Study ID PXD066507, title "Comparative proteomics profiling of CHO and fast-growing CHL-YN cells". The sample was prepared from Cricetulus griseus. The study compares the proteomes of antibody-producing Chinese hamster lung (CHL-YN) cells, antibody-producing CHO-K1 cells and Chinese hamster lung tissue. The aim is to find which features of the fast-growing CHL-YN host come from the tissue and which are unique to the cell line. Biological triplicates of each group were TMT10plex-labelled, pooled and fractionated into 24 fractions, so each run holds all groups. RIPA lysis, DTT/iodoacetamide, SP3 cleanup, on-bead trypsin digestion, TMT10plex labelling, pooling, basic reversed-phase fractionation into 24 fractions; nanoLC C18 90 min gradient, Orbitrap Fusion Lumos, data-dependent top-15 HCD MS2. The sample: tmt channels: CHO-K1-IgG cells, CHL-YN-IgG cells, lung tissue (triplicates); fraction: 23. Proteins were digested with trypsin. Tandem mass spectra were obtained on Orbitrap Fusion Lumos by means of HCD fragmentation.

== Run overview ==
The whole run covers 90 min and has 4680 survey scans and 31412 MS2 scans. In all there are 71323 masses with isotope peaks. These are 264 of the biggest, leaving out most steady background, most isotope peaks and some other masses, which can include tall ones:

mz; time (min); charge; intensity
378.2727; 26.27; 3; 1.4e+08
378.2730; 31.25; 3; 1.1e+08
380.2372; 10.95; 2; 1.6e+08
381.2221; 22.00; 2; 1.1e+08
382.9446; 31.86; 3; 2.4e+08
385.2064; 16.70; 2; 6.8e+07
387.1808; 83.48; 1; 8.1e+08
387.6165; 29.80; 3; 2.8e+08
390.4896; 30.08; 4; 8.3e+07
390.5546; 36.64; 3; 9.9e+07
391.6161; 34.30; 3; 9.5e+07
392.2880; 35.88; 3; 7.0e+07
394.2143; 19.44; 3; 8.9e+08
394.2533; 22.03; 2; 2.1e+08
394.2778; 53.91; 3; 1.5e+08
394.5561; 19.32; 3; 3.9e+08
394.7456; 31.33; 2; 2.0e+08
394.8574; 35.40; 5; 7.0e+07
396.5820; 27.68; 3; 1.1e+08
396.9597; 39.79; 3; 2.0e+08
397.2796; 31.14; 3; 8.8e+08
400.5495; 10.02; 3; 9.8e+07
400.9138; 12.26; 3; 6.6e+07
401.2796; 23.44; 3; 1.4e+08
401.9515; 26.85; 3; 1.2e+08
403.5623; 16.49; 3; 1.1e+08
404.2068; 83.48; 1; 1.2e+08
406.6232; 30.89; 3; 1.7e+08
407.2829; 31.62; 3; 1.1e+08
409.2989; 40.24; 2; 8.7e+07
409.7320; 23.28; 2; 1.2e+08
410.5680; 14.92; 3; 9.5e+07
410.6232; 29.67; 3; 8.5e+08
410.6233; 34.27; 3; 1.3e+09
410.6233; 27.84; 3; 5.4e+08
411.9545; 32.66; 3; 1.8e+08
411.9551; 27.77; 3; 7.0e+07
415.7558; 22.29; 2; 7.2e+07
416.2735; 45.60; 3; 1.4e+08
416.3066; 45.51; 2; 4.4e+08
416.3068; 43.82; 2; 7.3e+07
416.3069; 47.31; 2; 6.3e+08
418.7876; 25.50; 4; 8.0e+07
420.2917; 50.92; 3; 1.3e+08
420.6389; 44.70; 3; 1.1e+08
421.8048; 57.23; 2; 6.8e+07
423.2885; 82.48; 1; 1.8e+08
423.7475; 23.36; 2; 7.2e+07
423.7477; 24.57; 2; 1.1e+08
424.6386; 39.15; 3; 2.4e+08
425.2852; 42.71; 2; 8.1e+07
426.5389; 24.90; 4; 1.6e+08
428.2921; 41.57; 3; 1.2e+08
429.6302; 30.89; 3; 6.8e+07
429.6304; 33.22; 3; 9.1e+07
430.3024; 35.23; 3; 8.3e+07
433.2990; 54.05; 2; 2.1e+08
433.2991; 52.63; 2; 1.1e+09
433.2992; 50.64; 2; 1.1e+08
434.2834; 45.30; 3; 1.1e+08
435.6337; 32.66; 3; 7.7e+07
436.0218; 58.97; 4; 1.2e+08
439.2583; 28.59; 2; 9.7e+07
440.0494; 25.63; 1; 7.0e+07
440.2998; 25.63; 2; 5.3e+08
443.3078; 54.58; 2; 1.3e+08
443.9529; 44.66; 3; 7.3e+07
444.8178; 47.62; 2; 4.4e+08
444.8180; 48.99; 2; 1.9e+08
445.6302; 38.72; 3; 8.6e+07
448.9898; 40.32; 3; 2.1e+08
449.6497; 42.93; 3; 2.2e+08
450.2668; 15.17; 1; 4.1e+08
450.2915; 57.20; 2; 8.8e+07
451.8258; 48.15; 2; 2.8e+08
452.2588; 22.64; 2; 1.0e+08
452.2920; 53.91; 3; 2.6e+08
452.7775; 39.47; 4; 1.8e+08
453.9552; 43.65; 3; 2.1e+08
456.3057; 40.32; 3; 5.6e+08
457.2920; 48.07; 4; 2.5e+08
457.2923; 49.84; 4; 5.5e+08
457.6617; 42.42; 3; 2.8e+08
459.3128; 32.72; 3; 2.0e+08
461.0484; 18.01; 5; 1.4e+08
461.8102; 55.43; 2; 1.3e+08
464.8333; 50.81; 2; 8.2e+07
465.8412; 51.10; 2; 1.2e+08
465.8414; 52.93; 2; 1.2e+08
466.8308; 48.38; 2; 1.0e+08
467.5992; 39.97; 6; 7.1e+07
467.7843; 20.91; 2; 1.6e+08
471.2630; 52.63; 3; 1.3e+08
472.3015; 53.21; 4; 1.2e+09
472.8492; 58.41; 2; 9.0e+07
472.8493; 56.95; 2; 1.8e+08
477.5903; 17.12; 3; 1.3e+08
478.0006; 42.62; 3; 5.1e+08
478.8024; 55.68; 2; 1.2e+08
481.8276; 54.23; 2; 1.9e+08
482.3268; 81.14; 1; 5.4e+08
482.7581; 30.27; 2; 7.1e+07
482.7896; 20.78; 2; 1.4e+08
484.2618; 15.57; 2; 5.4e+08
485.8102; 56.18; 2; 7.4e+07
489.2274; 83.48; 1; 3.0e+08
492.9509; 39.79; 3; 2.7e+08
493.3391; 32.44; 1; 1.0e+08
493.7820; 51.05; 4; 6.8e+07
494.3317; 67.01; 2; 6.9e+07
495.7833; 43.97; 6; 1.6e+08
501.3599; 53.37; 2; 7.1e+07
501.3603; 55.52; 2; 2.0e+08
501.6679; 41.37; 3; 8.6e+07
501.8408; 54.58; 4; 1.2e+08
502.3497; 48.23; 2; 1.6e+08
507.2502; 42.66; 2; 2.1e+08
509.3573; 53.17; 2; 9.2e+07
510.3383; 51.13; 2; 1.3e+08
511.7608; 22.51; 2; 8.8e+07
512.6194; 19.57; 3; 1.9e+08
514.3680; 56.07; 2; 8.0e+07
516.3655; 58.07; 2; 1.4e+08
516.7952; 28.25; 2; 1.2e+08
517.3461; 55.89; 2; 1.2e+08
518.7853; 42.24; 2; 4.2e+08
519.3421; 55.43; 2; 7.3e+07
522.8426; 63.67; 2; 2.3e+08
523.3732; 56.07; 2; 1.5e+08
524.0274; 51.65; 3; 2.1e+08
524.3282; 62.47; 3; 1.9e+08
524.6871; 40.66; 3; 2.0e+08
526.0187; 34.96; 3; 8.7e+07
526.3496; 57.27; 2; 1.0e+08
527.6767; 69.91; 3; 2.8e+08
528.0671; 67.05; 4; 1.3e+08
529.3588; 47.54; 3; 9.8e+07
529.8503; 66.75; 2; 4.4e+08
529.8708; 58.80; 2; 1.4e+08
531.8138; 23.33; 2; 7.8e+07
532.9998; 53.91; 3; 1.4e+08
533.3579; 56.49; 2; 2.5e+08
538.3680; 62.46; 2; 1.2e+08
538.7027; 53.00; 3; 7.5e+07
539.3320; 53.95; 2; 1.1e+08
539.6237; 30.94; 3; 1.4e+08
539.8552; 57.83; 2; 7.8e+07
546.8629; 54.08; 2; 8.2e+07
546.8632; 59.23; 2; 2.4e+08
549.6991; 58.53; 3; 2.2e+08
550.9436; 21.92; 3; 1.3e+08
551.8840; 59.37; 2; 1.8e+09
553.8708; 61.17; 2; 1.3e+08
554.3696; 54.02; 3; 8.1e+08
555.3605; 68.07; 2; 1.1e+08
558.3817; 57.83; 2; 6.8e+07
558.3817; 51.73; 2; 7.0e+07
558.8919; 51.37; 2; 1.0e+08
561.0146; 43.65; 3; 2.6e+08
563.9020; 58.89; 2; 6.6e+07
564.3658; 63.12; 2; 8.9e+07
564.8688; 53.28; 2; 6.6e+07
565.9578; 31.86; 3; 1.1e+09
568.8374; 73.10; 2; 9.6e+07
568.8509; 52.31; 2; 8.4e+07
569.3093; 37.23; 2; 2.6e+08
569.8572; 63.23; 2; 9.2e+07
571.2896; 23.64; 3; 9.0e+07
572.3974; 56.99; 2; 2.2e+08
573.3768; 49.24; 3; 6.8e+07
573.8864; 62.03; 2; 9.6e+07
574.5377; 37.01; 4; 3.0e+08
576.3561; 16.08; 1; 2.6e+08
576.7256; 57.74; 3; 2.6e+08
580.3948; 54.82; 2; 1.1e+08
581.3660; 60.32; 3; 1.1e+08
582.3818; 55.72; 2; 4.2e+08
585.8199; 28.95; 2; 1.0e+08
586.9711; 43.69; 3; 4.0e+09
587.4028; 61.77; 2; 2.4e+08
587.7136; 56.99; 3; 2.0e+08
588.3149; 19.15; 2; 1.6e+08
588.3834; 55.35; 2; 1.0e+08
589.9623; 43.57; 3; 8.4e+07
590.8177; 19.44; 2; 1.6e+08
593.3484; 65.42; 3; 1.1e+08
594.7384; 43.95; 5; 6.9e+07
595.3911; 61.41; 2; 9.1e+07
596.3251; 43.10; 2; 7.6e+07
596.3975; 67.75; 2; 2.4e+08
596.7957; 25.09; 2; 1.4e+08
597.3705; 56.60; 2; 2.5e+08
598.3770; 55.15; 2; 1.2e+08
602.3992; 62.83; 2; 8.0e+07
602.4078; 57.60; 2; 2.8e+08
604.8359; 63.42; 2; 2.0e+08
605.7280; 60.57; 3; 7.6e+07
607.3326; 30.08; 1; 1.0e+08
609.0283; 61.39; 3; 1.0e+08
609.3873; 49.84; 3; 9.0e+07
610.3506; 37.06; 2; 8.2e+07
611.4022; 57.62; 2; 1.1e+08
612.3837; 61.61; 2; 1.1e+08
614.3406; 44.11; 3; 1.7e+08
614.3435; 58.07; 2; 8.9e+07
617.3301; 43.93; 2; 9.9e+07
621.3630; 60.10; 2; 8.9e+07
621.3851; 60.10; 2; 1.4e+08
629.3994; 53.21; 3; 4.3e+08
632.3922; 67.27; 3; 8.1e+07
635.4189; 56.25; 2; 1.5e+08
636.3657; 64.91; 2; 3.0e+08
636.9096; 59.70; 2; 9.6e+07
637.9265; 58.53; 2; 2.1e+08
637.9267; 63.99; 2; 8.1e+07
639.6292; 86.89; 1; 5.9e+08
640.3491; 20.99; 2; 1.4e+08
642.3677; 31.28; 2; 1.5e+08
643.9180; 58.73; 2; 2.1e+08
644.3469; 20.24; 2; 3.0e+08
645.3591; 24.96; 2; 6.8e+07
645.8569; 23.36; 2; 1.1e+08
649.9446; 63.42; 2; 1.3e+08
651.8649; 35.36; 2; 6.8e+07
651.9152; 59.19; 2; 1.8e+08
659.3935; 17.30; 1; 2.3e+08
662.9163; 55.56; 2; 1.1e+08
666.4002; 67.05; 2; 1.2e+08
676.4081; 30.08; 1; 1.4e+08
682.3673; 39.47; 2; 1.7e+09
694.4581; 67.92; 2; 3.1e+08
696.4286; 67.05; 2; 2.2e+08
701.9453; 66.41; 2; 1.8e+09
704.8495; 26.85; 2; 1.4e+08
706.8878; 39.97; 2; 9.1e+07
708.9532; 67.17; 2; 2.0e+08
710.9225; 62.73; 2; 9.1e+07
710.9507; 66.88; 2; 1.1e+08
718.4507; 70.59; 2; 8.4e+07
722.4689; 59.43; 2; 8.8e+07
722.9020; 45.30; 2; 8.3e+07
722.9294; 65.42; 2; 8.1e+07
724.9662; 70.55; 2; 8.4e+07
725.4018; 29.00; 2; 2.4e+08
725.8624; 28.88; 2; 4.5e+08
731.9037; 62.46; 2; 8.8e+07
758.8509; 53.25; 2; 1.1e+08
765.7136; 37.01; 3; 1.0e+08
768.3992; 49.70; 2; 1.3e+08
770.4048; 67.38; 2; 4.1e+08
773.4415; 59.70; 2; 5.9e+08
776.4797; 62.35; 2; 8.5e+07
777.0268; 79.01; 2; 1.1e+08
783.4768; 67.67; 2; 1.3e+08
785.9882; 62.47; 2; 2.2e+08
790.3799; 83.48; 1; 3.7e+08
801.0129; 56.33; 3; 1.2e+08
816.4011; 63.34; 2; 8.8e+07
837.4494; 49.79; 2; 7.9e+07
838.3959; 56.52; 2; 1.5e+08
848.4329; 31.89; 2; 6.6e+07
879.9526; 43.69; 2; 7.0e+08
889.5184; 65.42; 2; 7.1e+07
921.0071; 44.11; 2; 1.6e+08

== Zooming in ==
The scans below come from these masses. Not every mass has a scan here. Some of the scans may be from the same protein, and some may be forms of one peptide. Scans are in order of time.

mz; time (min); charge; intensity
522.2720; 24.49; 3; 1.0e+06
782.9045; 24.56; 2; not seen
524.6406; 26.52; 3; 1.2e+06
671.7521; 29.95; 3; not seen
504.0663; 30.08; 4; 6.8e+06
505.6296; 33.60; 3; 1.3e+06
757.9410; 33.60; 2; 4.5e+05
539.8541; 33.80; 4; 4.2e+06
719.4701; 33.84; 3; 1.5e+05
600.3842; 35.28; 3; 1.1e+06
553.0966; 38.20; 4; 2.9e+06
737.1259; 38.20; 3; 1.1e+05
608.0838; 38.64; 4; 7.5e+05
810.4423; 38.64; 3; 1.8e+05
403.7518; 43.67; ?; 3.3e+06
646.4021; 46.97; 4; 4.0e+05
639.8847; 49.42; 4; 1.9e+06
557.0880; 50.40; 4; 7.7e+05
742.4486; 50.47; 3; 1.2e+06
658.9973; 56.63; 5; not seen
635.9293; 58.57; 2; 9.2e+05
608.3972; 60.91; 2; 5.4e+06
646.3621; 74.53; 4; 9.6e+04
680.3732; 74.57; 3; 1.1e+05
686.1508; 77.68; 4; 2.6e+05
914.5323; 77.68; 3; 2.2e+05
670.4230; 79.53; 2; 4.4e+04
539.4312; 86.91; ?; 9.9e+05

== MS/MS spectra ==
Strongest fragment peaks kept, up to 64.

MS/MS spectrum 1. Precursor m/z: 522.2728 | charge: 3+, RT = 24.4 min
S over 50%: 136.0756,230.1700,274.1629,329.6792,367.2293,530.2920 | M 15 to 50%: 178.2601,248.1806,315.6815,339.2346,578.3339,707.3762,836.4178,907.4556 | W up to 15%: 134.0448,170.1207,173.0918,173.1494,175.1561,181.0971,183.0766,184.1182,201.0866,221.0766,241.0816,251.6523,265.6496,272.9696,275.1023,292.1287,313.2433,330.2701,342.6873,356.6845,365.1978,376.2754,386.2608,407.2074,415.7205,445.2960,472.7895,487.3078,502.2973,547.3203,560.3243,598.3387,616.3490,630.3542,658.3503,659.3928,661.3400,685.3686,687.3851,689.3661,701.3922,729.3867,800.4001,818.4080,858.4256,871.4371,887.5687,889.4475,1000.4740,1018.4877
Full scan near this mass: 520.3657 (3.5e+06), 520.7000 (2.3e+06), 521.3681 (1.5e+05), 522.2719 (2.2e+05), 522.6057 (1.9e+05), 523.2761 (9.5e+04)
Ion assignments: {"y1 +D": 134.0448, "y2 +S": 221.0766, "y3 +K[+229.1629]": 578.3339, "y4 +E": 707.3762, "y5 +E": 836.4178, "y6 +A": 907.4556, "b1 +[+229.1629]-H": 367.2293, "b1++": 184.1182, "b2 +Y": 530.2920, "b2++": 265.6496, "b3 +Q": 658.3503, "b3++": 329.6792, "b4 +A": 729.3867, "b4++": 365.1978, "b5 +E": 858.4256, "y3-H2O": 560.3243, "y4-H2O": 689.3661, "y5-H2O": 818.4080, "y6-H2O": 889.4475, "y7-NH3": 1018.4877, "b4-NH3++": 356.6845, "a1": 339.2346, "a2": 502.2973, "a3": 630.3542, "a4": 701.3922, "internal AE-CO": 173.0918, "internal AE-H2O": 183.0766, "internal AE": 201.0866, "internal YQ": 292.1287, "internal K[+229.1629]S": 445.2960, "internal EK[+229.1629]": 487.3078, "internal EEK[+229.1629]-H2O": 598.3387, "internal EEK[+229.1629]": 616.3490, "internal AEEK[+229.1629]": 687.3851, "immonium Y": 136.0756, "cleaved tag": 230.1700}
Proposed peptide: [+229.1629]-HYQAEEK[+229.1629]SD (99%)
Protein: General transcription factor IIF subunit 2 (Gtf2f2, G3H834)

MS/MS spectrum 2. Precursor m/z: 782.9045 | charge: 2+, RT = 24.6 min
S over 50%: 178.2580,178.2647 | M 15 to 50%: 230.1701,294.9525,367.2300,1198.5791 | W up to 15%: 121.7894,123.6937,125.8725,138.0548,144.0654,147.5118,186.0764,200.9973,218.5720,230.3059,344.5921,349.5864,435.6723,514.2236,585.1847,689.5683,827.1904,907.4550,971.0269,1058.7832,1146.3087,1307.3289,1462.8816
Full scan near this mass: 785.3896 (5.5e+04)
Ion assignments: {"y6": 907.4550, "y8 +YQ": 1198.5791, "b1 +[+229.1629]-H": 367.2300, "cleaved tag": 230.1701}
Proposed peptide: [+229.1629]-HYQAEEK[+229.1629]SD (90%)
Protein: General transcription factor IIF subunit 2 (Gtf2f2, G3H834)

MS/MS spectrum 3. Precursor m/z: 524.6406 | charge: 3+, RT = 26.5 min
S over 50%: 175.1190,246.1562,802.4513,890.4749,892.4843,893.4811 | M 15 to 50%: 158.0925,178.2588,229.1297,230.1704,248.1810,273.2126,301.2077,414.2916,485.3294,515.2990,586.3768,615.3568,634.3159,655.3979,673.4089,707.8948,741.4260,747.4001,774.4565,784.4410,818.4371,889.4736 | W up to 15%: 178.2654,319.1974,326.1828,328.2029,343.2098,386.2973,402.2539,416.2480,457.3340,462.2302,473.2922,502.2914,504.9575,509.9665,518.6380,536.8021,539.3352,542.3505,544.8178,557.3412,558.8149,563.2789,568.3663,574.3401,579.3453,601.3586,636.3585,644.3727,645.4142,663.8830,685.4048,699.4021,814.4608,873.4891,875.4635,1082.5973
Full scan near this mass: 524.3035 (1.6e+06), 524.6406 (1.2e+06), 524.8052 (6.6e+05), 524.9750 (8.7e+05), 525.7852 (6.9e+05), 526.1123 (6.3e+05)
Ion assignments: {"y1 +R": 175.1190, "y2 +A": 246.1562, "y3 +P": 343.2098, "y5 +TL": 557.3412, "y6 +S": 644.3727, "y7 +P": 741.4260, "y12++": 636.3585, "b1 +[+229.1629]-A": 301.2077, "b2 +T": 402.2539, "b3 +A": 473.2922, "b4 +T": 574.3401, "b6++ +TR": 416.2480, "b9++ +PST": 558.8149, "b10++ +L": 615.3568, "b11++ +P": 663.8830, "b12++ +A": 699.4021, "y1-NH3": 158.0925, "y2-NH3": 229.1297, "y3-NH3": 326.1828, "y5-H2O": 539.3352, "y10-NH3": 1082.5973, "b6-NH3": 814.4608, "a1": 273.2126, "prec-H2O+++": 518.6380, "cleaved tag": 230.1704}
Proposed peptide: [+229.1629]-ATATTRPSTLPAR (99%)
Protein: Microtubule-associated protein (H671_4g12678, A0A061I677)

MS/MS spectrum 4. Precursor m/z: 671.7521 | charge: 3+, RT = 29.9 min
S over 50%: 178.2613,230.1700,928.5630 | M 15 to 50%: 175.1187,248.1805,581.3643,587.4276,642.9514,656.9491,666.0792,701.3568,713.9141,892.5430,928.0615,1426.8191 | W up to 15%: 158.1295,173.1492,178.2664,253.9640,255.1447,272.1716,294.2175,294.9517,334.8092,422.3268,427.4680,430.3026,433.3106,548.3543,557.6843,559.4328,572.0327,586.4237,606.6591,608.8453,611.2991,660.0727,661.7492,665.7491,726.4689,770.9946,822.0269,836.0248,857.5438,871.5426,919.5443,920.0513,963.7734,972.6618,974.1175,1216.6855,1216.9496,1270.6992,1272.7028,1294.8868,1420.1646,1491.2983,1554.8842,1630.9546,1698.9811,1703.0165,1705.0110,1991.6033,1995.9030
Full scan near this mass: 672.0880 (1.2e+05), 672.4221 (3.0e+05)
Ion assignments: {"y1 +R": 175.1187, "y2 +P": 272.1716, "y7": 701.3568, "y10 +SAK[+229.1629]": 1216.6855, "y10++": 608.8453, "y12 +PI": 1426.8191, "y12++": 713.9141, "b1 +[+229.1629]-K[+229.1629]": 587.4276, "b1++": 294.2175, "b6++": 656.9491, "b10++": 836.0248, "b11++ +A": 871.5426, "y2-NH3": 255.1447, "b6-H2O": 1294.8868, "a1": 559.4328, "prec-H2O+++": 665.7491, "prec-NH3+++": 666.0792, "internal PISAK[+229.1629]": 726.4689, "cleaved tag": 230.1700}
Proposed peptide: [+229.1629]-K[+229.1629]PISAK[+229.1629]PSSSAPR (99%)
Protein: Microtubule-associated protein (H671_4g12678, A0A061I677)

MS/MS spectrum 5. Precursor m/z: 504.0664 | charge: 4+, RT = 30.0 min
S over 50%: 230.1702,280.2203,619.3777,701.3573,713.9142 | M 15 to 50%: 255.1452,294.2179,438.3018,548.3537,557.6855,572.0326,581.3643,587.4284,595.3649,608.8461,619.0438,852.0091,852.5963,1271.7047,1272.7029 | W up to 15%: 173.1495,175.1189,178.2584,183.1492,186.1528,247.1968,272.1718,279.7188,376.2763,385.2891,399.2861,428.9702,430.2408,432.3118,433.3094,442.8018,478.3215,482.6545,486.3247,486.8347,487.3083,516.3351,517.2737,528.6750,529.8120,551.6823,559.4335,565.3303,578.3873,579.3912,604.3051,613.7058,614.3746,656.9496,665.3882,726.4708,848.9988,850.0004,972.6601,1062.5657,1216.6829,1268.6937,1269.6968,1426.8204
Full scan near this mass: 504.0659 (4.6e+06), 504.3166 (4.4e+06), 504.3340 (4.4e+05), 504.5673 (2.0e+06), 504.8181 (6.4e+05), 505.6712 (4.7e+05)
Same neutral mass as scan 4, at another charge and at about the same time. Recurring here: that scan's b6++, y1, y2, y7, y10, y10++, y12 and y12++.
Ion assignments: {"y1 +R": 175.1189, "y2 +P": 272.1718, "y4 +SA": 430.2408, "y5 +S": 517.2737, "y6 +S": 604.3051, "y7 +P": 701.3573, "y8++ +K[+229.1629]": 529.8120, "y9++ +A": 565.3303, "y10 +S": 1216.6829, "y10++": 608.8461, "y11++ +I": 665.3882, "y12 +P": 1426.8204, "y12++": 713.9142, "b1 +[+229.1629]-K[+229.1629]": 587.4284, "b1++": 294.2179, "b3++ +PI": 399.2861, "b4++ +S": 442.8018, "b5++ +A": 478.3215, "b6++ +K[+229.1629]": 656.9496, "b6+++": 438.3018, "b9+++ +PSS": 528.6750, "b10+++ +S": 557.6855, "b11+++ +A": 581.3643, "y2-NH3": 255.1452, "a1": 559.4335, "internal SAK[+229.1629]": 516.3351, "internal PISAK[+229.1629]": 726.4708, "cleaved tag": 230.1702}
Proposed peptide: [+229.1629]-K[+229.1629]PISAK[+229.1629]PSSSAPR (99%)
Protein: Microtubule-associated protein (H671_4g12678, A0A061I677)

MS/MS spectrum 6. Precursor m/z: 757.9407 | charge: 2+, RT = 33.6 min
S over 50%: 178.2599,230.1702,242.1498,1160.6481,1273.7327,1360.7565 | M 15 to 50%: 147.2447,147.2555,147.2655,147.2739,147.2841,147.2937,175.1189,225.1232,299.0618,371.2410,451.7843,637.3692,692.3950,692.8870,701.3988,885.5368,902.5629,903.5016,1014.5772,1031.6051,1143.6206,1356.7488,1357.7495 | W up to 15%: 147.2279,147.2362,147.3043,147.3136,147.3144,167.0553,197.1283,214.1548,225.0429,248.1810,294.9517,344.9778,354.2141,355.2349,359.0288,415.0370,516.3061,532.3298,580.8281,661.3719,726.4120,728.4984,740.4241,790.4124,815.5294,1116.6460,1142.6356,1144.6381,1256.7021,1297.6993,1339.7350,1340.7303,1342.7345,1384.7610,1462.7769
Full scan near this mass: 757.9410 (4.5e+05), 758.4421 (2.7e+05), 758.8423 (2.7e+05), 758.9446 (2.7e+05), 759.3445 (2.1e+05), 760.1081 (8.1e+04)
Ion assignments: {"y1 +R": 175.1189, "y3 +PV": 371.2410, "y4 +K[+229.1629]": 728.4984, "y5 +S": 815.5294, "y6 +S": 902.5629, "y6++": 451.7843, "y7 +E": 1031.6051, "y7++": 516.3061, "y8 +E": 1160.6481, "y8++": 580.8281, "y9 +I": 1273.7327, "y9++": 637.3692, "y10++ +Q": 701.3988, "b2 +LQ": 242.1498, "b3 +I": 355.2349, "b8": 1144.6381, "y3-NH3": 354.2141, "y6-NH3": 885.5368, "y7-NH3": 1014.5772, "y8-H2O": 1142.6356, "y8-NH3": 1143.6206, "y9-NH3": 1256.7021, "y10-NH3": 1384.7610, "y10-H2O++": 692.3950, "y10-NH3++": 692.8870, "b2-NH3": 225.1232, "a2": 214.1548, "a8": 1116.6460, "internal PV": 197.1283, "internal SSK[+229.1629]": 532.3298, "internal ESSK[+229.1629]": 661.3719, "cleaved tag": 230.1702}
Proposed peptide: LQIEESSK[+229.1629]PVR (99%)
Protein: General transcription factor IIF subunit 2 (Gtf2f2, G3H834)

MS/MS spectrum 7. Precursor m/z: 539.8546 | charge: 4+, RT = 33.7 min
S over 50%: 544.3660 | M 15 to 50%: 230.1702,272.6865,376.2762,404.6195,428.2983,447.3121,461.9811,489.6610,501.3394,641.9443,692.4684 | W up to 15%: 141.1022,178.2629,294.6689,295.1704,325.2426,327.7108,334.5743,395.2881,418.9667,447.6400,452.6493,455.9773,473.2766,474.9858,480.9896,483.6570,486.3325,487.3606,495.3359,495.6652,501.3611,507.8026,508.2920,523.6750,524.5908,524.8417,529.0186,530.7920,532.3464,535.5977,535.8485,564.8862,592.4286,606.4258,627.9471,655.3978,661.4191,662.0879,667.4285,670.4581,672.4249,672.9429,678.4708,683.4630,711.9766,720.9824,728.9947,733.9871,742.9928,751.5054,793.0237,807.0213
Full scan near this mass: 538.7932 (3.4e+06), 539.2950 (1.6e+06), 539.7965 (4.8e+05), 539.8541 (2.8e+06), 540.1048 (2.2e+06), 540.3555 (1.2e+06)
Ion assignments: {"y1 +K[+229.1629]": 376.2762, "y2 +A": 447.3121, "y3 +P": 544.3660, "y3++": 272.6865, "y4 +Q": 672.4249, "b3++ +[+229.1629]-K[+229.1629]GK[+229.1629]": 501.3611, "b3+++": 334.5743, "b5++ +PL": 606.4258, "b5+++": 404.6195, "b6++ +A": 641.9443, "b6+++": 428.2983, "b7++ +T": 692.4684, "b7+++": 461.9811, "b8++ +T": 742.9928, "b8+++": 495.6652, "b9++ +Q": 807.0213, "y4-NH3": 655.3978, "b7-H2O++": 683.4630, "b8-H2O++": 733.9871, "prec-NH3++++": 535.5977, "cleaved tag": 230.1702, "prec-NH3++++ M+1": 535.8485}
Proposed peptide: [+229.1629]-K[+229.1629]GK[+229.1629]PLATTQPAK[+229.1629] (99%)
Protein: Microtubule-associated protein (H671_4g12678, A0A061I677)

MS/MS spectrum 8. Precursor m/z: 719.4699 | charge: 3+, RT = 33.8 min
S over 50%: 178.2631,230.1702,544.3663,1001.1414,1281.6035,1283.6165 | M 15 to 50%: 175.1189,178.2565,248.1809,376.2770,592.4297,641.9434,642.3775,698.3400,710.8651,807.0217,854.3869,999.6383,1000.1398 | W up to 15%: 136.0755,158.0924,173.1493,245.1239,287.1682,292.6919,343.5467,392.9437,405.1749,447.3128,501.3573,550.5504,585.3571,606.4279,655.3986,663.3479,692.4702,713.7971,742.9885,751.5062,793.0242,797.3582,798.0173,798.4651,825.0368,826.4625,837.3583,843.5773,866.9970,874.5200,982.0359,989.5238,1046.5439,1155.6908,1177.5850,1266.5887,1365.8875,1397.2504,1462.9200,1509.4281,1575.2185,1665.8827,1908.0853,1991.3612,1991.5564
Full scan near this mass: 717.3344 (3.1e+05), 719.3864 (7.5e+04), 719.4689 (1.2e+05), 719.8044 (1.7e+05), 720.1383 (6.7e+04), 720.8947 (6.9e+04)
The same neutral mass as scan 7, in a different charge state and at about the same time. Shared peaks include that scan's b5++, b6++, b7++, b8++, b9++, y1, y2 and y3.
Ion assignments: {"y1 +K[+229.1629]": 376.2770, "y2 +A": 447.3128, "y3 +P": 544.3663, "y6 +TTQ": 874.5200, "y9 +PLA": 1155.6908, "b3++ +[+229.1629]-K[+229.1629]GK[+229.1629]": 501.3573, "b5++ +PL": 606.4279, "b6++ +A": 641.9434, "b7++ +T": 692.4702, "b8++ +T": 742.9885, "b9++ +Q": 807.0217, "y4-NH3": 655.3986, "b9-H2O++": 798.0173, "prec-NH3+++": 713.7971, "cleaved tag": 230.1702}
Proposed peptide: [+229.1629]-K[+229.1629]GK[+229.1629]PLATTQPAK[+229.1629] (99%)
Protein: Microtubule-associated protein (H671_4g12678, A0A061I677)

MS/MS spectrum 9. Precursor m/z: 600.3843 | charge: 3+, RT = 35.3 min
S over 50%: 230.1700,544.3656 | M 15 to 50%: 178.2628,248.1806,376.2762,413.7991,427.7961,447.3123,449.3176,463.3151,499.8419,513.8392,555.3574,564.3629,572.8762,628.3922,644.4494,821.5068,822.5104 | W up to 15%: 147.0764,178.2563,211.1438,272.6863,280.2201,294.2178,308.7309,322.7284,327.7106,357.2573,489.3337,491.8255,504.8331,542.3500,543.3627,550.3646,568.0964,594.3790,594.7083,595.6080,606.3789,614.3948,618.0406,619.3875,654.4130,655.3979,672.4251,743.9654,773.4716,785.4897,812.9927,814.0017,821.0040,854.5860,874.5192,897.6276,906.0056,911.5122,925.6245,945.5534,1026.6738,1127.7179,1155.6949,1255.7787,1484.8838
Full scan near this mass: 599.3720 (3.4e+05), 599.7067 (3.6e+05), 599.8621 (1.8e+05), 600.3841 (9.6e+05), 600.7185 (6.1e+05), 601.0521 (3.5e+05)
Against scan 8, this peptide measures about 357.26 Da lighter. The peaks in common include scan 8's y1, y2, y3, y6 and y9. Moved by the same mass, divided by the ion's charge: that scan's b3++ to 322.7284 (b2++ here), b5++ to 427.7961 (b4++ here), b6++ to 463.3151 (b5++ here), b7++ to 513.8392 (b6++ here), b8++ to 564.3629 (b7++ here).
Ion assignments: {"y1 +K[+229.1629]": 376.2762, "y2 +A": 447.3123, "y3 +P": 544.3656, "y3++": 272.6863, "y4 +Q": 672.4251, "y5 +T": 773.4716, "y6 +T": 874.5192, "y7 +A": 945.5534, "y9 +PL": 1155.6949, "b2 +[+229.1629]-GK[+229.1629]": 644.4494, "b2++": 322.7284, "b4 +PL": 854.5860, "b4++": 427.7961, "b5 +A": 925.6245, "b5++": 463.3151, "b6 +T": 1026.6738, "b6++": 513.8392, "b7 +T": 1127.7179, "b7++": 564.3629, "b8 +Q": 1255.7787, "b8++": 628.3922, "y4-H2O": 654.4130, "y4-NH3": 655.3979, "b6-H2O++": 504.8331, "b7-H2O++": 555.3574, "b8-H2O++": 619.3875, "a5": 897.6276, "prec-H2O+++": 594.3790, "prec-NH3+++": 594.7083, "internal PL": 211.1438, "cleaved tag": 230.1700}
Proposed peptide: [+229.1629]-GK[+229.1629]PLATTQPAK[+229.1629] (99%)
Protein: Microtubule-associated protein (H671_4g12678, A0A061I677)

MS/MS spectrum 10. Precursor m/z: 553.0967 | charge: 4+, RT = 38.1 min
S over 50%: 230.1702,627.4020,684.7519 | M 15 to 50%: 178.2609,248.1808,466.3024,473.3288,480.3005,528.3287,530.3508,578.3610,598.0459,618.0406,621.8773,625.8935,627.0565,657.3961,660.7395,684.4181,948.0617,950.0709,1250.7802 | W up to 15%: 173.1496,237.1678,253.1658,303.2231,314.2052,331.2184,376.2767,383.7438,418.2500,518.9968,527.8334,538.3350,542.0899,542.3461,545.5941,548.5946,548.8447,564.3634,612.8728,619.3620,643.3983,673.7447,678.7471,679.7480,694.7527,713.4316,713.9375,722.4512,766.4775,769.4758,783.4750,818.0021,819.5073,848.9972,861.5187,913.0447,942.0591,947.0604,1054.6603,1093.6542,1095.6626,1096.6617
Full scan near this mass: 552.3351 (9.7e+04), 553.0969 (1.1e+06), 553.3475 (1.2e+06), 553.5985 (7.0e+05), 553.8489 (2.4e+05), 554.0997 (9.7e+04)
Ion assignments: {"y1 +K[+229.1629]": 376.2767, "y2 +P": 473.3288, "y2++": 237.1678, "y3 +G": 530.3508, "y4 +P": 627.4020, "y4++": 314.2052, "y8": 1054.6603, "y8++": 527.8334, "y10 +PV": 1250.7802, "y10++": 625.8935, "y13+++ +PSK[+229.1629]": 598.0459, "y14+++ +S": 627.0565, "b1 +[+229.1629]-T": 331.2184, "b2 +S": 418.2500, "b5++ +PSK[+229.1629]": 480.3005, "b7++ +PV": 578.3610, "b8++ +S": 621.8773, "b9++ +A": 657.3961, "b10++ +L": 713.9375, "b11+++ +R": 528.3287, "y5-NH3": 766.4775, "y5-NH3++": 383.7438, "b8-H2O++": 612.8728, "b11-NH3++": 783.4750, "a1": 303.2231, "prec-H2O++++": 548.5946, "prec-NH3++++": 548.8447, "cleaved tag": 230.1702}
Proposed peptide: [+229.1629]-TSPSK[+229.1629]PVSALRPGPK[+229.1629] (99%)
Protein: Microtubule-associated protein (H671_4g12678, A0A061I677)

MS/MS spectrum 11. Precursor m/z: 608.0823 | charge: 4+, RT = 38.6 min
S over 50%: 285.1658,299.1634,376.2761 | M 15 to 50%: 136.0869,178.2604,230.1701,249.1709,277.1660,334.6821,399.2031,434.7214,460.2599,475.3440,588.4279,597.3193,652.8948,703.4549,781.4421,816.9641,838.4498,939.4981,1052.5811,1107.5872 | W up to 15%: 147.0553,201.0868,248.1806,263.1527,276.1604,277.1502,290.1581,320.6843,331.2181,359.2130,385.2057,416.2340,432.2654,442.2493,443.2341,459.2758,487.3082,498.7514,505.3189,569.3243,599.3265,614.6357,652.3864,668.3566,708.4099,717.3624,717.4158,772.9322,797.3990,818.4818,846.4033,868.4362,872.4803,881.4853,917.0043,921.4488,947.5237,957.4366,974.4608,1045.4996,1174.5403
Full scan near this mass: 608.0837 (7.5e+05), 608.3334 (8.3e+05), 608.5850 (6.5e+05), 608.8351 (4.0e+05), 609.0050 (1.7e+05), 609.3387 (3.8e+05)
Ion assignments: {"y1 +K[+229.1629]": 376.2761, "y2 +V": 475.3440, "y3 +I": 588.4279, "y4 +D": 703.4549, "y5 +D": 818.4818, "y6 +E": 947.5237, "y7++ +K[+229.1629]": 652.8948, "y8++ +E": 717.4158, "y9++ +Q": 781.4421, "y10++ +A": 816.9641, "y11++ +E": 881.4853, "y12++ +A": 917.0043, "b1 +[+229.1629]-E": 359.2130, "b2 +T": 460.2599, "b3 +H": 597.3193, "b3++": 299.1634, "b4 +A": 668.3566, "b4++": 334.6821, "b5 +E": 797.3990, "b5++": 399.2031, "b6 +A": 868.4362, "b6++": 434.7214, "b7++ +Q": 498.7514, "b12++": 921.4488, "b12+++": 614.6357, "y8-H2O++": 708.4099, "y9-NH3++": 772.9322, "y11-H2O++": 872.4803, "b2-H2O": 442.2493, "b3-H2O++": 290.1581, "a1": 331.2181, "a2": 432.2654, "a3": 569.3243, "internal AE": 201.0868, "internal EK[+229.1629]": 487.3082, "internal K[+229.1629]EDD": 717.3624, "cleaved tag": 230.1701}
Proposed peptide: [+229.1629]-ETHAEAQEK[+229.1629]EDDIVK[+229.1629] (99%)
Protein: Centrosomal protein of 104 kDa (LOC100768787, A0A9J7FE24)

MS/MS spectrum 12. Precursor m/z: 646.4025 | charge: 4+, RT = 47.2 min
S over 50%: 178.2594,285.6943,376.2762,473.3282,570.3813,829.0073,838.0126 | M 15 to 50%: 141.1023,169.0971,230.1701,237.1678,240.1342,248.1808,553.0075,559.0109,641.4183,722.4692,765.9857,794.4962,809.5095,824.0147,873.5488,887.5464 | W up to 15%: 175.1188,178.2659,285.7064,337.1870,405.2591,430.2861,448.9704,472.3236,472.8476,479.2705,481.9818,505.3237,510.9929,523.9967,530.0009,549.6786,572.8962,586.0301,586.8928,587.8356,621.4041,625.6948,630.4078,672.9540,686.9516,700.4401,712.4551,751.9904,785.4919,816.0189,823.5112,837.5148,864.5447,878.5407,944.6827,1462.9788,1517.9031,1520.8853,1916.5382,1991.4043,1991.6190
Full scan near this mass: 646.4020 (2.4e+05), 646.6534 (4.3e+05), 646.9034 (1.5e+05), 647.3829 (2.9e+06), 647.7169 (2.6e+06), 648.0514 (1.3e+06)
Ion assignments: {"y1 +K[+229.1629]": 376.2762, "y2 +P": 473.3282, "y2++": 237.1678, "y3 +P": 570.3813, "y3++": 285.6943, "y4 +A": 641.4183, "y5 +A": 712.4551, "y6 +P": 809.5095, "y6++": 405.2591, "b2 +[+229.1629]-K[+229.1629]K[+229.1629]": 944.6827, "b2++": 472.8476, "b4++ +PM": 586.8928, "b5++ +S": 630.4078, "b6++ +L": 686.9516, "b7++ +A": 722.4692, "b7+++": 481.9818, "b8++ +S": 765.9857, "b8+++": 510.9929, "b9++ +G": 794.4962, "b9+++": 530.0009, "b10++ +S": 838.0126, "b10+++": 559.0109, "b11++ +V": 887.5464, "b5-H2O++": 621.4041, "b9-H2O++": 785.4919, "b10-H2O++": 829.0073, "b11-H2O++": 878.5407, "internal PA-CO": 141.1023, "internal PA": 169.0971, "internal PAA": 240.1342, "internal PAAP": 337.1870, "cleaved tag": 230.1701}
Proposed peptide: [+229.1629]-K[+229.1629]K[+229.1629]PMSLASGSVPAAPPK[+229.1629] (99%)
Protein: Microtubule-associated protein (H671_4g12678, A0A061I677)

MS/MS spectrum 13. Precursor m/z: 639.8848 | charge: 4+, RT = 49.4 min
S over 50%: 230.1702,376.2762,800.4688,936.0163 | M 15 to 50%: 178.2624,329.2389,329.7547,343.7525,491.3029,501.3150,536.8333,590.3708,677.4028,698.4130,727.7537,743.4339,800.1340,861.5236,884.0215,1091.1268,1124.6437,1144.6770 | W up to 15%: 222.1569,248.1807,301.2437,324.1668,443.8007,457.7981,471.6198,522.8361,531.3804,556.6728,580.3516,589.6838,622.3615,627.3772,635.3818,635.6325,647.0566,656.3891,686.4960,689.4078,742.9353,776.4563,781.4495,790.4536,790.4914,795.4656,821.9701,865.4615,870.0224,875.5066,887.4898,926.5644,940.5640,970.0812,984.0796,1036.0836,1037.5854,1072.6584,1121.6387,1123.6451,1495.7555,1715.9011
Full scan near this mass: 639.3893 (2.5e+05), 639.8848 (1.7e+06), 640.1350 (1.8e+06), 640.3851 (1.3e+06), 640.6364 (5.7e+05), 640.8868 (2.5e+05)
Ion assignments: {"y1 +K[+229.1629]": 376.2762, "y2 +D": 491.3029, "y3 +V": 590.3708, "y4 +S": 677.4028, "y5 +L": 790.4914, "y6 +A": 861.5236, "y9 +PSV": 1144.6770, "y12++ +PSR": 742.9353, "y14++ +SA": 821.9701, "y15++ +M": 887.4898, "y16++ +P": 936.0163, "y17+++ +K[+229.1629]": 743.4339, "b1 +[+229.1629]-V": 329.2389, "b2 +K[+229.1629]": 686.4960, "b2++": 343.7525, "b4++ +PM": 457.7981, "b5++ +S": 501.3150, "b6 +A": 1072.6584, "b6++": 536.8333, "b9+++ +PSR": 471.6198, "b13++": 884.0215, "b13+++": 589.6838, "b14++ +L": 940.5640, "b14+++": 627.3772, "b15++ +S": 984.0796, "b15+++": 656.3891, "b16+++ +V": 689.4078, "b17++ +D": 1091.1268, "b17+++": 727.7537, "b9-NH3++": 698.4130, "b11-NH3++": 790.4536, "b13-NH3++": 875.5066, "a1": 301.2437, "prec-H2O++++": 635.3818, "prec-NH3++++": 635.6325, "cleaved tag": 230.1702}
Proposed peptide: [+229.1629]-VK[+229.1629]PMSAPSRPSVALSVDK[+229.1629] (99%)
Protein: Microtubule-associated protein (H671_4g12678, A0A061I677)

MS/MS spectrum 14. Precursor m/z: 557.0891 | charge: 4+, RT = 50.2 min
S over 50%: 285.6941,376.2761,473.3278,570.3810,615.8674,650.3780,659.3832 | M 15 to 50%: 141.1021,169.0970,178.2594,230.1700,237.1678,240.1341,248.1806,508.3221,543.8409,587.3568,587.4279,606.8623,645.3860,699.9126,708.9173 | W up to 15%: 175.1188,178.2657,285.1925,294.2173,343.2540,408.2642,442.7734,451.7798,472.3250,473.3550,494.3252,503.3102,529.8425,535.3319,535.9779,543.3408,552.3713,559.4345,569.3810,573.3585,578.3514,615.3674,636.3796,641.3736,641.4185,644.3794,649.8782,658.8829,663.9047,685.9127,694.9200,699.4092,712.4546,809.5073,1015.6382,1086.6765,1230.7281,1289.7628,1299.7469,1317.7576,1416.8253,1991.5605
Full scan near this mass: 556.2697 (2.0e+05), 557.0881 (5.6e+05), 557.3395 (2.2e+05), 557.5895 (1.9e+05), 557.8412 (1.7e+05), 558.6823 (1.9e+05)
Compared with scan 12, this peptide measures about 357.25 Da lighter. The peaks in common include that scan's y1, y2, y2++, y3, y3++, y4, y5 and y6. Moved by the same mass, divided by the ion's charge: scan 12's b2 to 587.4279 (b1 here), b2++ to 294.2173 (b1++ here), b4++ to 408.2642 (b3++ here), b5++ to 451.7798 (b4++ here), b6++ to 508.3221 (b5++ here).
Ion assignments: {"y1 +K[+229.1629]": 376.2761, "y2 +P": 473.3278, "y2++": 237.1678, "y3 +P": 570.3810, "y3++": 285.6941, "y4 +A": 641.4185, "y5 +A": 712.4546, "y6 +P": 809.5073, "b1 +[+229.1629]-K[+229.1629]": 587.4279, "b1++": 294.2173, "b3++ +PM": 408.2642, "b4++ +S": 451.7798, "b5 +L": 1015.6382, "b5++": 508.3221, "b6 +A": 1086.6765, "b6++": 543.8409, "b7++ +S": 587.3568, "b8 +G": 1230.7281, "b8++": 615.8674, "b9 +S": 1317.7576, "b9++": 659.3832, "b10 +V": 1416.8253, "b10++": 708.9173, "y3-H2O": 552.3713, "b4-H2O++": 442.7734, "b6-NH3++": 535.3319, "b7-H2O++": 578.3514, "b8-H2O++": 606.8623, "b9-H2O": 1299.7469, "b9-H2O++": 650.3780, "b10-H2O++": 699.9126, "a1": 559.4345, "a9": 1289.7628, "internal PA-CO": 141.1021, "internal PA": 169.0970, "internal PAA": 240.1341, "cleaved tag": 230.1700}
Proposed peptide: [+229.1629]-K[+229.1629]PMSLASGSVPAAPPK[+229.1629] (99%)
Protein: Microtubule-associated protein (H671_4g12678, A0A061I677)

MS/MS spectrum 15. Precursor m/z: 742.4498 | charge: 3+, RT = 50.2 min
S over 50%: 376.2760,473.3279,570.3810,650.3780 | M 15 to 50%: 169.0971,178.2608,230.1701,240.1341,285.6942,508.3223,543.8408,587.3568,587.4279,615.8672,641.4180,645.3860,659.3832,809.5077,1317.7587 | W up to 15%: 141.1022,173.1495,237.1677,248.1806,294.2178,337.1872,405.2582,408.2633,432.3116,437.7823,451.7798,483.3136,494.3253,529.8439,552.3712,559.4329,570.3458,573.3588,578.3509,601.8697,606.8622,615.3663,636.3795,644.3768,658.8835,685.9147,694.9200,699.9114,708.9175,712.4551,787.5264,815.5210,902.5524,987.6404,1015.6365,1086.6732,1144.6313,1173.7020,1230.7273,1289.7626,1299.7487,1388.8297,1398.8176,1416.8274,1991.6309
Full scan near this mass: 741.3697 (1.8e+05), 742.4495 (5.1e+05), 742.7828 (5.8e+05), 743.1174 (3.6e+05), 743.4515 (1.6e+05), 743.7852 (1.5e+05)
The same neutral mass as scan 14, in a different charge state and at about the same time. The peaks in common include scan 14's y1, y2, y2++, y3, y3++, y4, y5 and y6.
Ion assignments: {"y1 +K[+229.1629]": 376.2760, "y2 +P": 473.3279, "y2++": 237.1677, "y3 +P": 570.3810, "y3++": 285.6942, "y4 +A": 641.4180, "y5 +A": 712.4551, "y6 +P": 809.5077, "y6++": 405.2582, "b1 +[+229.1629]-K[+229.1629]": 587.4279, "b1++": 294.2178, "b3 +PM": 815.5210, "b3++": 408.2633, "b4 +S": 902.5524, "b4++": 451.7798, "b5 +L": 1015.6365, "b5++": 508.3223, "b6 +A": 1086.6732, "b6++": 543.8408, "b7 +S": 1173.7020, "b7++": 587.3568, "b8 +G": 1230.7273, "b8++": 615.8672, "b9 +S": 1317.7587, "b9++": 659.3832, "b10 +V": 1416.8274, "b10++": 708.9175, "y3-H2O": 552.3712, "b7-H2O++": 578.3509, "b8-H2O++": 606.8622, "b9-H2O": 1299.7487, "b9-H2O++": 650.3780, "b10-H2O": 1398.8176, "b10-H2O++": 699.9114, "a1": 559.4329, "a3": 787.5264, "a5": 987.6404, "a9": 1289.7626, "a10": 1388.8297, "internal PA-CO": 141.1022, "internal PA": 169.0971, "internal PAA": 240.1341, "internal PAAP": 337.1872, "cleaved tag": 230.1701}
Proposed peptide: [+229.1629]-K[+229.1629]PMSLASGSVPAAPPK[+229.1629] (99%)
Protein: Microtubule-associated protein (H671_4g12678, A0A061I677)

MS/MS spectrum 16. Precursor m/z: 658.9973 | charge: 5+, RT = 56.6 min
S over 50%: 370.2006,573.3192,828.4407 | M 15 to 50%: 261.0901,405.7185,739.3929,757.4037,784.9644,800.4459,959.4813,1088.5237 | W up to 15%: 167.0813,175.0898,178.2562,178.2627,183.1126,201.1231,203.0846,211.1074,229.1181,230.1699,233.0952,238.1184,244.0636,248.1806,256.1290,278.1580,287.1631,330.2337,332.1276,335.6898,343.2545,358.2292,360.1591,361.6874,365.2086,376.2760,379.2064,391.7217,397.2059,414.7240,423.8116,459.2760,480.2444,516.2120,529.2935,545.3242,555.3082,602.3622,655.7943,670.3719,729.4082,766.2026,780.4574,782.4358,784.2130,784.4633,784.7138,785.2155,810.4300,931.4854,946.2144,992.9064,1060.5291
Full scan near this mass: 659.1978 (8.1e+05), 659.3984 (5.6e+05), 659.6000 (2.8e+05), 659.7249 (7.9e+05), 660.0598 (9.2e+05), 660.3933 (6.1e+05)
Ion assignments: {"y1 +K[+229.1629]": 376.2760, "b1 +[+229.1629]-Q": 358.2292, "b3 +NT": 573.3192, "b5 +GV": 729.4082, "b3-H2O": 555.3082, "a1": 330.2337, "cleaved tag": 230.1699}
Proposed peptide: [+229.1629]-QNTGVWLVK[+229.1629]VPK[+229.1629]YLSQQWAK[+229.1629] with an M+1 precursor (50%); or something unlisted (50%)
Protein: General transcription factor IIF subunit 2 (Gtf2f2, G3H834), if the peptide is right

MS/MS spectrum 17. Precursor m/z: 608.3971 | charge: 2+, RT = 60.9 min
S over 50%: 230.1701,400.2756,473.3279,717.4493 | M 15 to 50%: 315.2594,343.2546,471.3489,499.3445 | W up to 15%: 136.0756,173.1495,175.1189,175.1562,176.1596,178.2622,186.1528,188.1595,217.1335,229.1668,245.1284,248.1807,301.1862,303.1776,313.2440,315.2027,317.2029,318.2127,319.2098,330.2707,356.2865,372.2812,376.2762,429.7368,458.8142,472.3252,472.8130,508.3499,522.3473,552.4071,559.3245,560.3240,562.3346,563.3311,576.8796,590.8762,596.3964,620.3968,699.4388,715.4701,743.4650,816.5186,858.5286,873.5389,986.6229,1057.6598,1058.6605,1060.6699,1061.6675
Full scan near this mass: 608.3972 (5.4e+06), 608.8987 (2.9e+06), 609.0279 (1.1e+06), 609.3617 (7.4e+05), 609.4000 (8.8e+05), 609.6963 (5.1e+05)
Ion assignments: {"y1 +K[+229.1629]": 376.2762, "y2 +P": 473.3279, "y3 +F": 620.3968, "y4 +P": 717.4493, "y5 +V": 816.5186, "y6 +G": 873.5389, "b1 +[+229.1629]-I": 343.2546, "b2 +G": 400.2756, "b3 +V": 499.3445, "b4 +P": 596.3964, "b5 +F": 743.4650, "y4-H2O": 699.4388, "a1": 315.2594, "a2": 372.2812, "a3": 471.3489, "a5": 715.4701, "internal PF-CO": 217.1335, "internal PF": 245.1284, "cleaved tag": 230.1701}
Proposed peptide: [+229.1629]-IGVPFPK[+229.1629] (99%)
Protein: Mps one binder kinase activator-like 1B-like protein (H671_8g19566, A0A061HWR2)

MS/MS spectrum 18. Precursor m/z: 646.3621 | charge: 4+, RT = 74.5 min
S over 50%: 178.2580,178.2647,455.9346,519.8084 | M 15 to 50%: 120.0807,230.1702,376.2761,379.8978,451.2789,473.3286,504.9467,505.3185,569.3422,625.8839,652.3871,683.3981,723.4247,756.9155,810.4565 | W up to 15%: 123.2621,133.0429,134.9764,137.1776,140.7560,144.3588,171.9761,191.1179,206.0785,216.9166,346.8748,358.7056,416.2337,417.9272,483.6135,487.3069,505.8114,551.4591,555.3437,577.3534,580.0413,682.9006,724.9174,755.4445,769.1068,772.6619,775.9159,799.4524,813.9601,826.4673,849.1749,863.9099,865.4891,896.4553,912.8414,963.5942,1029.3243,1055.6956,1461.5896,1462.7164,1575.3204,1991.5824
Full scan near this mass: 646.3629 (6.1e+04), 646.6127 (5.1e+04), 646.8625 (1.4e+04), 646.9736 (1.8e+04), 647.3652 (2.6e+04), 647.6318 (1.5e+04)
Ion assignments: {"y1 +K[+229.1629]": 376.2761, "y2 +E": 505.3185, "y3 +F": 652.3871, "y4 +A": 723.4247, "y5 +S": 810.4565, "b2 +[+229.1629]-AD": 416.2337, "b4++ +K[+229.1629]Q": 451.2789, "b5++ +H": 519.8084, "b5+++": 346.8748, "b6++ +V": 569.3422, "b6+++": 379.8978, "b7++ +L": 625.8839, "b8++ +D": 683.3981, "b8+++": 455.9346, "b9++ +M[+15.9949]": 756.9155, "b9+++": 504.9467, "y2-H2O": 487.3069, "immonium F": 120.0807, "cleaved tag": 230.1702}
Proposed peptide: [+229.1629]-ADK[+229.1629]QHVLDM[+15.9949]LFSAFEK[+229.1629] (99%)
Protein: General transcription factor IIF subunit 2 (Gtf2f2, G3H834)

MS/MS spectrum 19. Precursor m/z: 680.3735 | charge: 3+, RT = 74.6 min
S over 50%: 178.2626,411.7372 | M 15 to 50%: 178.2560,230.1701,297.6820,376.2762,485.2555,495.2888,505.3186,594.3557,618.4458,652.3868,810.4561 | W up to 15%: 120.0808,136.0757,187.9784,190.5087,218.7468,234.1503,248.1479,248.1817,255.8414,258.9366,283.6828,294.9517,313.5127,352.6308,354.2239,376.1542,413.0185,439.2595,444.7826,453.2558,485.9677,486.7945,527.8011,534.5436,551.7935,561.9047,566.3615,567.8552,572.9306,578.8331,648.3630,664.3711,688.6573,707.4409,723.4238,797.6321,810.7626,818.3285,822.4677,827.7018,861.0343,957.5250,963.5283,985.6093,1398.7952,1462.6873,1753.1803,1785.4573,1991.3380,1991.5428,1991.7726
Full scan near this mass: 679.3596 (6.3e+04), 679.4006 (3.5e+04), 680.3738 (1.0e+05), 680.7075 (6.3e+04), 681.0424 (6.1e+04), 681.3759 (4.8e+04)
Compared with scan 18, the neutral mass is about 543.32 Da lighter. The peaks in common include scan 18's y1, y2, y3, y4 and y5. Shifted by that mass, divided by the ion's charge: that scan's b5++ to 248.1479 (b2++ here), b6++ to 297.6820 (b3++ here), b7++ to 354.2239 (b4++ here), b8++ to 411.7372 (b5++ here), b9++ to 485.2555 (b6++ here).
Ion assignments: {"y1 +K[+229.1629]": 376.2762, "y2 +E": 505.3186, "y3 +F": 652.3868, "y4 +A": 723.4238, "y5 +S": 810.4561, "y6 +F": 957.5250, "b2 +[+229.1629]-QH": 495.2888, "b2++": 248.1479, "b3 +V": 594.3557, "b3++": 297.6820, "b4 +L": 707.4409, "b4++": 354.2239, "b5 +D": 822.4677, "b5++": 411.7372, "b6++ +M[+15.9949]": 485.2555, "a3": 566.3615, "internal LDM[+15.9949]": 376.1542, "immonium F": 120.0808, "cleaved tag": 230.1701}
Proposed peptide: [+229.1629]-QHVLDM[+15.9949]LFSAFEK[+229.1629] (99%)
Protein: General transcription factor IIF subunit 2 (Gtf2f2, G3H834)

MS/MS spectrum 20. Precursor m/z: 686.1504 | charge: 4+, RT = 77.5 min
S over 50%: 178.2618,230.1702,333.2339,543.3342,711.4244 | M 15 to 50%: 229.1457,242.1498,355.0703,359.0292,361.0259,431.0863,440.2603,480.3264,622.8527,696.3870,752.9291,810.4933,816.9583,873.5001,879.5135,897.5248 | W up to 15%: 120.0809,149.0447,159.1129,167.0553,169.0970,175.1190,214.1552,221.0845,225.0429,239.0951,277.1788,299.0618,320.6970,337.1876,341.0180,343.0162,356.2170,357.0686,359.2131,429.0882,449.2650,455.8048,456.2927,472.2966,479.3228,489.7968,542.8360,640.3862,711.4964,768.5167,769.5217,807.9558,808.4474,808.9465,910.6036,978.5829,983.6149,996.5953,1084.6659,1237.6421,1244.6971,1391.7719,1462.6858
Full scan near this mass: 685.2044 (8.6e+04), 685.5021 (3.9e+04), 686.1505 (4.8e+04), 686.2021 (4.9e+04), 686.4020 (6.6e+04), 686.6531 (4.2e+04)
Ion assignments: {"y1 +R": 175.1190, "y4 +PAL": 456.2927, "y6 +PK[+229.1629]": 910.6036, "y6++": 455.8048, "y8 +SS": 1084.6659, "y8++": 542.8360, "y9 +C[+57.0215]": 1244.6971, "y9++": 622.8527, "y10 +F": 1391.7719, "y10++": 696.3870, "y11++ +L": 752.9291, "y12++ +Q": 816.9583, "y13++ +L": 873.5001, "b1 +[+229.1629]-E": 359.2131, "b2 +L": 472.2966, "b3 +A": 543.3342, "b4 +P": 640.3862, "b5 +A": 711.4244, "b6 +V": 810.4933, "b7 +S": 897.5248, "b8 +V": 996.5953, "y12-H2O++": 807.9558, "y12-NH3++": 808.4474, "b7-H2O": 879.5135, "b8-H2O": 978.5829, "internal AP": 169.0970, "internal LQ-CO": 214.1552, "internal LQ": 242.1498, "immonium F": 120.0809, "cleaved tag": 230.1702, "y12-NH3++ M+1": 808.9465}
Proposed peptide: [+229.1629]-ELAPAVSVLQLFC[+57.0215]SSPK[+229.1629]PALR (99%)
Protein: Coatomer subunit gamma (Copg2, A0A9J7F3U9)

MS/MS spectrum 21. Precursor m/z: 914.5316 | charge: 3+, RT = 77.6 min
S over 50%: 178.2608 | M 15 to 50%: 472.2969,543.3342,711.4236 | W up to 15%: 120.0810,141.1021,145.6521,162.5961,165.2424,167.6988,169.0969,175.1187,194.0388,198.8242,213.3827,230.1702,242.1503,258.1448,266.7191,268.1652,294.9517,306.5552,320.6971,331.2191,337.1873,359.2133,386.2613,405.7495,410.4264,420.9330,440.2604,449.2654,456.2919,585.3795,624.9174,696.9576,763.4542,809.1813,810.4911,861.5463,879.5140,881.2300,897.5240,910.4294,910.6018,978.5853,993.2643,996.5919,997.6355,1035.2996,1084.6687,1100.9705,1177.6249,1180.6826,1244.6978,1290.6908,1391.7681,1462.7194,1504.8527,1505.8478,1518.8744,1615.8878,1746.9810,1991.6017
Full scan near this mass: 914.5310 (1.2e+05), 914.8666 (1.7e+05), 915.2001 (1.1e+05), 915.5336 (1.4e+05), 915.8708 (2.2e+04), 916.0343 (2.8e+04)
The same neutral mass as scan 20, in a different charge state and at about the same time. Recurring here: scan 20's b7, b8, y1, y4, y6, y8, y9 and y10.
Ion assignments: {"y1 +R": 175.1187, "y4 +PAL": 456.2919, "y6 +PK[+229.1629]": 910.6018, "y7 +S": 997.6355, "y8 +S": 1084.6687, "y9 +C[+57.0215]": 1244.6978, "y10 +F": 1391.7681, "y11 +L": 1504.8527, "b1 +[+229.1629]-E": 359.2133, "b2 +L": 472.2969, "b3 +A": 543.3342, "b5 +PA": 711.4236, "b6 +V": 810.4911, "b7 +S": 897.5240, "b8 +V": 996.5919, "y12-NH3": 1615.8878, "b7-H2O": 879.5140, "b8-H2O": 978.5853, "a1": 331.2191, "internal AVS": 258.1448, "internal PAV": 268.1652, "immonium F": 120.0810, "cleaved tag": 230.1702, "y11 M+1": 1505.8478}
Proposed peptide: [+229.1629]-ELAPAVSVLQLFC[+57.0215]SSPK[+229.1629]PALR (99%)
Protein: Coatomer subunit gamma (Copg2, A0A9J7F3U9)

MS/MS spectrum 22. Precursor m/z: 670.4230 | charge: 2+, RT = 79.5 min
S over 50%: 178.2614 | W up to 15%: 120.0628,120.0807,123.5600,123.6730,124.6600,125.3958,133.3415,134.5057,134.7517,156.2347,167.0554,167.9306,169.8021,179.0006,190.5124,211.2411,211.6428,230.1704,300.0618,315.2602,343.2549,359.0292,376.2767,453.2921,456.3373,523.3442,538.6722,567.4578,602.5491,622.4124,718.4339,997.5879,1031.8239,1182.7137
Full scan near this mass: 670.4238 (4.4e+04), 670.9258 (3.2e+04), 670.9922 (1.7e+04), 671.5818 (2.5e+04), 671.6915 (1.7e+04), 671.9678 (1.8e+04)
Ion assignments: {"y1 +K[+229.1629]": 376.2767, "y2 +F": 523.3442, "y3 +V": 622.4124, "y6 +LFD": 997.5879, "b1 +[+229.1629]-L": 343.2549, "b2 +L": 456.3373, "b4 +FD": 718.4339, "a1": 315.2602, "immonium F": 120.0807, "cleaved tag": 230.1704}
Proposed peptide: [+229.1629]-LLFDVFK[+229.1629] (98%)
Protein: long-chain-fatty-acid--CoA ligase (Slc27a6, A0A8C2MQT4)

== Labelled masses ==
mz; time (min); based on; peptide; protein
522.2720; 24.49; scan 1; [+229.1629]-HYQAEEK[+229.1629]SD; Gtf2f2
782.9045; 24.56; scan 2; [+229.1629]-HYQAEEK[+229.1629]SD; Gtf2f2
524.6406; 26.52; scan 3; [+229.1629]-ATATTRPSTLPAR; Microtubule-associated protein (A0A061I677)
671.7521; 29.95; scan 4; [+229.1629]-K[+229.1629]PISAK[+229.1629]PSSSAPR; Microtubule-associated protein (A0A061I677)
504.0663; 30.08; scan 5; [+229.1629]-K[+229.1629]PISAK[+229.1629]PSSSAPR; Microtubule-associated protein (A0A061I677)
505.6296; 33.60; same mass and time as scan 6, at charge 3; LQIEESSK[+229.1629]PVR; Gtf2f2
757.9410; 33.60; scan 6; LQIEESSK[+229.1629]PVR; Gtf2f2
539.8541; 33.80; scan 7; [+229.1629]-K[+229.1629]GK[+229.1629]PLATTQPAK[+229.1629]; Microtubule-associated protein (A0A061I677)
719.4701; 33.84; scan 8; [+229.1629]-K[+229.1629]GK[+229.1629]PLATTQPAK[+229.1629]; Microtubule-associated protein (A0A061I677)
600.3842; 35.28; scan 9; [+229.1629]-GK[+229.1629]PLATTQPAK[+229.1629]; Microtubule-associated protein (A0A061I677)
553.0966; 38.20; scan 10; [+229.1629]-TSPSK[+229.1629]PVSALRPGPK[+229.1629]; Microtubule-associated protein (A0A061I677)
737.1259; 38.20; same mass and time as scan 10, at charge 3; [+229.1629]-TSPSK[+229.1629]PVSALRPGPK[+229.1629]; Microtubule-associated protein (A0A061I677)
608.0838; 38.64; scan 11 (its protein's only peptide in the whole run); [+229.1629]-ETHAEAQEK[+229.1629]EDDIVK[+229.1629]; Centrosomal protein of 104 kDa (A0A9J7FE24) (rests on one peptide)
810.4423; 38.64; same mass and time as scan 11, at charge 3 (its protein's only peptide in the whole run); [+229.1629]-ETHAEAQEK[+229.1629]EDDIVK[+229.1629]; Centrosomal protein of 104 kDa (A0A9J7FE24) (rests on one peptide)
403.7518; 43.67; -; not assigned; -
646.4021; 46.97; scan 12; [+229.1629]-K[+229.1629]K[+229.1629]PMSLASGSVPAAPPK[+229.1629]; Microtubule-associated protein (A0A061I677)
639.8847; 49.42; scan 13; [+229.1629]-VK[+229.1629]PMSAPSRPSVALSVDK[+229.1629]; Microtubule-associated protein (A0A061I677)
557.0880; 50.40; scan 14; [+229.1629]-K[+229.1629]PMSLASGSVPAAPPK[+229.1629]; Microtubule-associated protein (A0A061I677)
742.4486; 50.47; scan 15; [+229.1629]-K[+229.1629]PMSLASGSVPAAPPK[+229.1629]; Microtubule-associated protein (A0A061I677)
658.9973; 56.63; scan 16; [+229.1629]-QNTGVWLVK[+229.1629]VPK[+229.1629]YLSQQWAK[+229.1629] with an M+1 precursor (uncertain); Gtf2f2, if the peptide is right
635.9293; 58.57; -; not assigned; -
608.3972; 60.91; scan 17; [+229.1629]-IGVPFPK[+229.1629]; Mps one binder kinase activator-like 1B-like protein (A0A061HWR2)
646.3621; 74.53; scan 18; [+229.1629]-ADK[+229.1629]QHVLDM[+15.9949]LFSAFEK[+229.1629]; Gtf2f2
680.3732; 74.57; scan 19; [+229.1629]-QHVLDM[+15.9949]LFSAFEK[+229.1629]; Gtf2f2
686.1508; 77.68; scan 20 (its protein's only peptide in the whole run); [+229.1629]-ELAPAVSVLQLFC[+57.0215]SSPK[+229.1629]PALR; Copg2 (rests on one peptide)
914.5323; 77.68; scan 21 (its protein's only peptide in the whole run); [+229.1629]-ELAPAVSVLQLFC[+57.0215]SSPK[+229.1629]PALR; Copg2 (rests on one peptide)
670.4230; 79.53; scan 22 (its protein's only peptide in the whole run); [+229.1629]-LLFDVFK[+229.1629]; Slc27a6 (rests on one peptide)
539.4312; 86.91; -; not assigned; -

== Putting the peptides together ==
- Scans 1, 2, 6, 18 and 19: 4 peptides of General transcription factor IIF subunit 2 (Gtf2f2, G3H834). These scans cover residues 130-140, 178-193 and 241-249 of its 249 residues. Scan 16 may belong here too.
- Scans 3, 4, 5, 7, 8, 9, 10, 12, 13, 14 and 15: 8 peptides of Microtubule-associated protein (H671_4g12678, A0A061I677). These scans cover residues 666-677, 704-720, 725-737, 754-768 and 855-885 of its 1118 residues.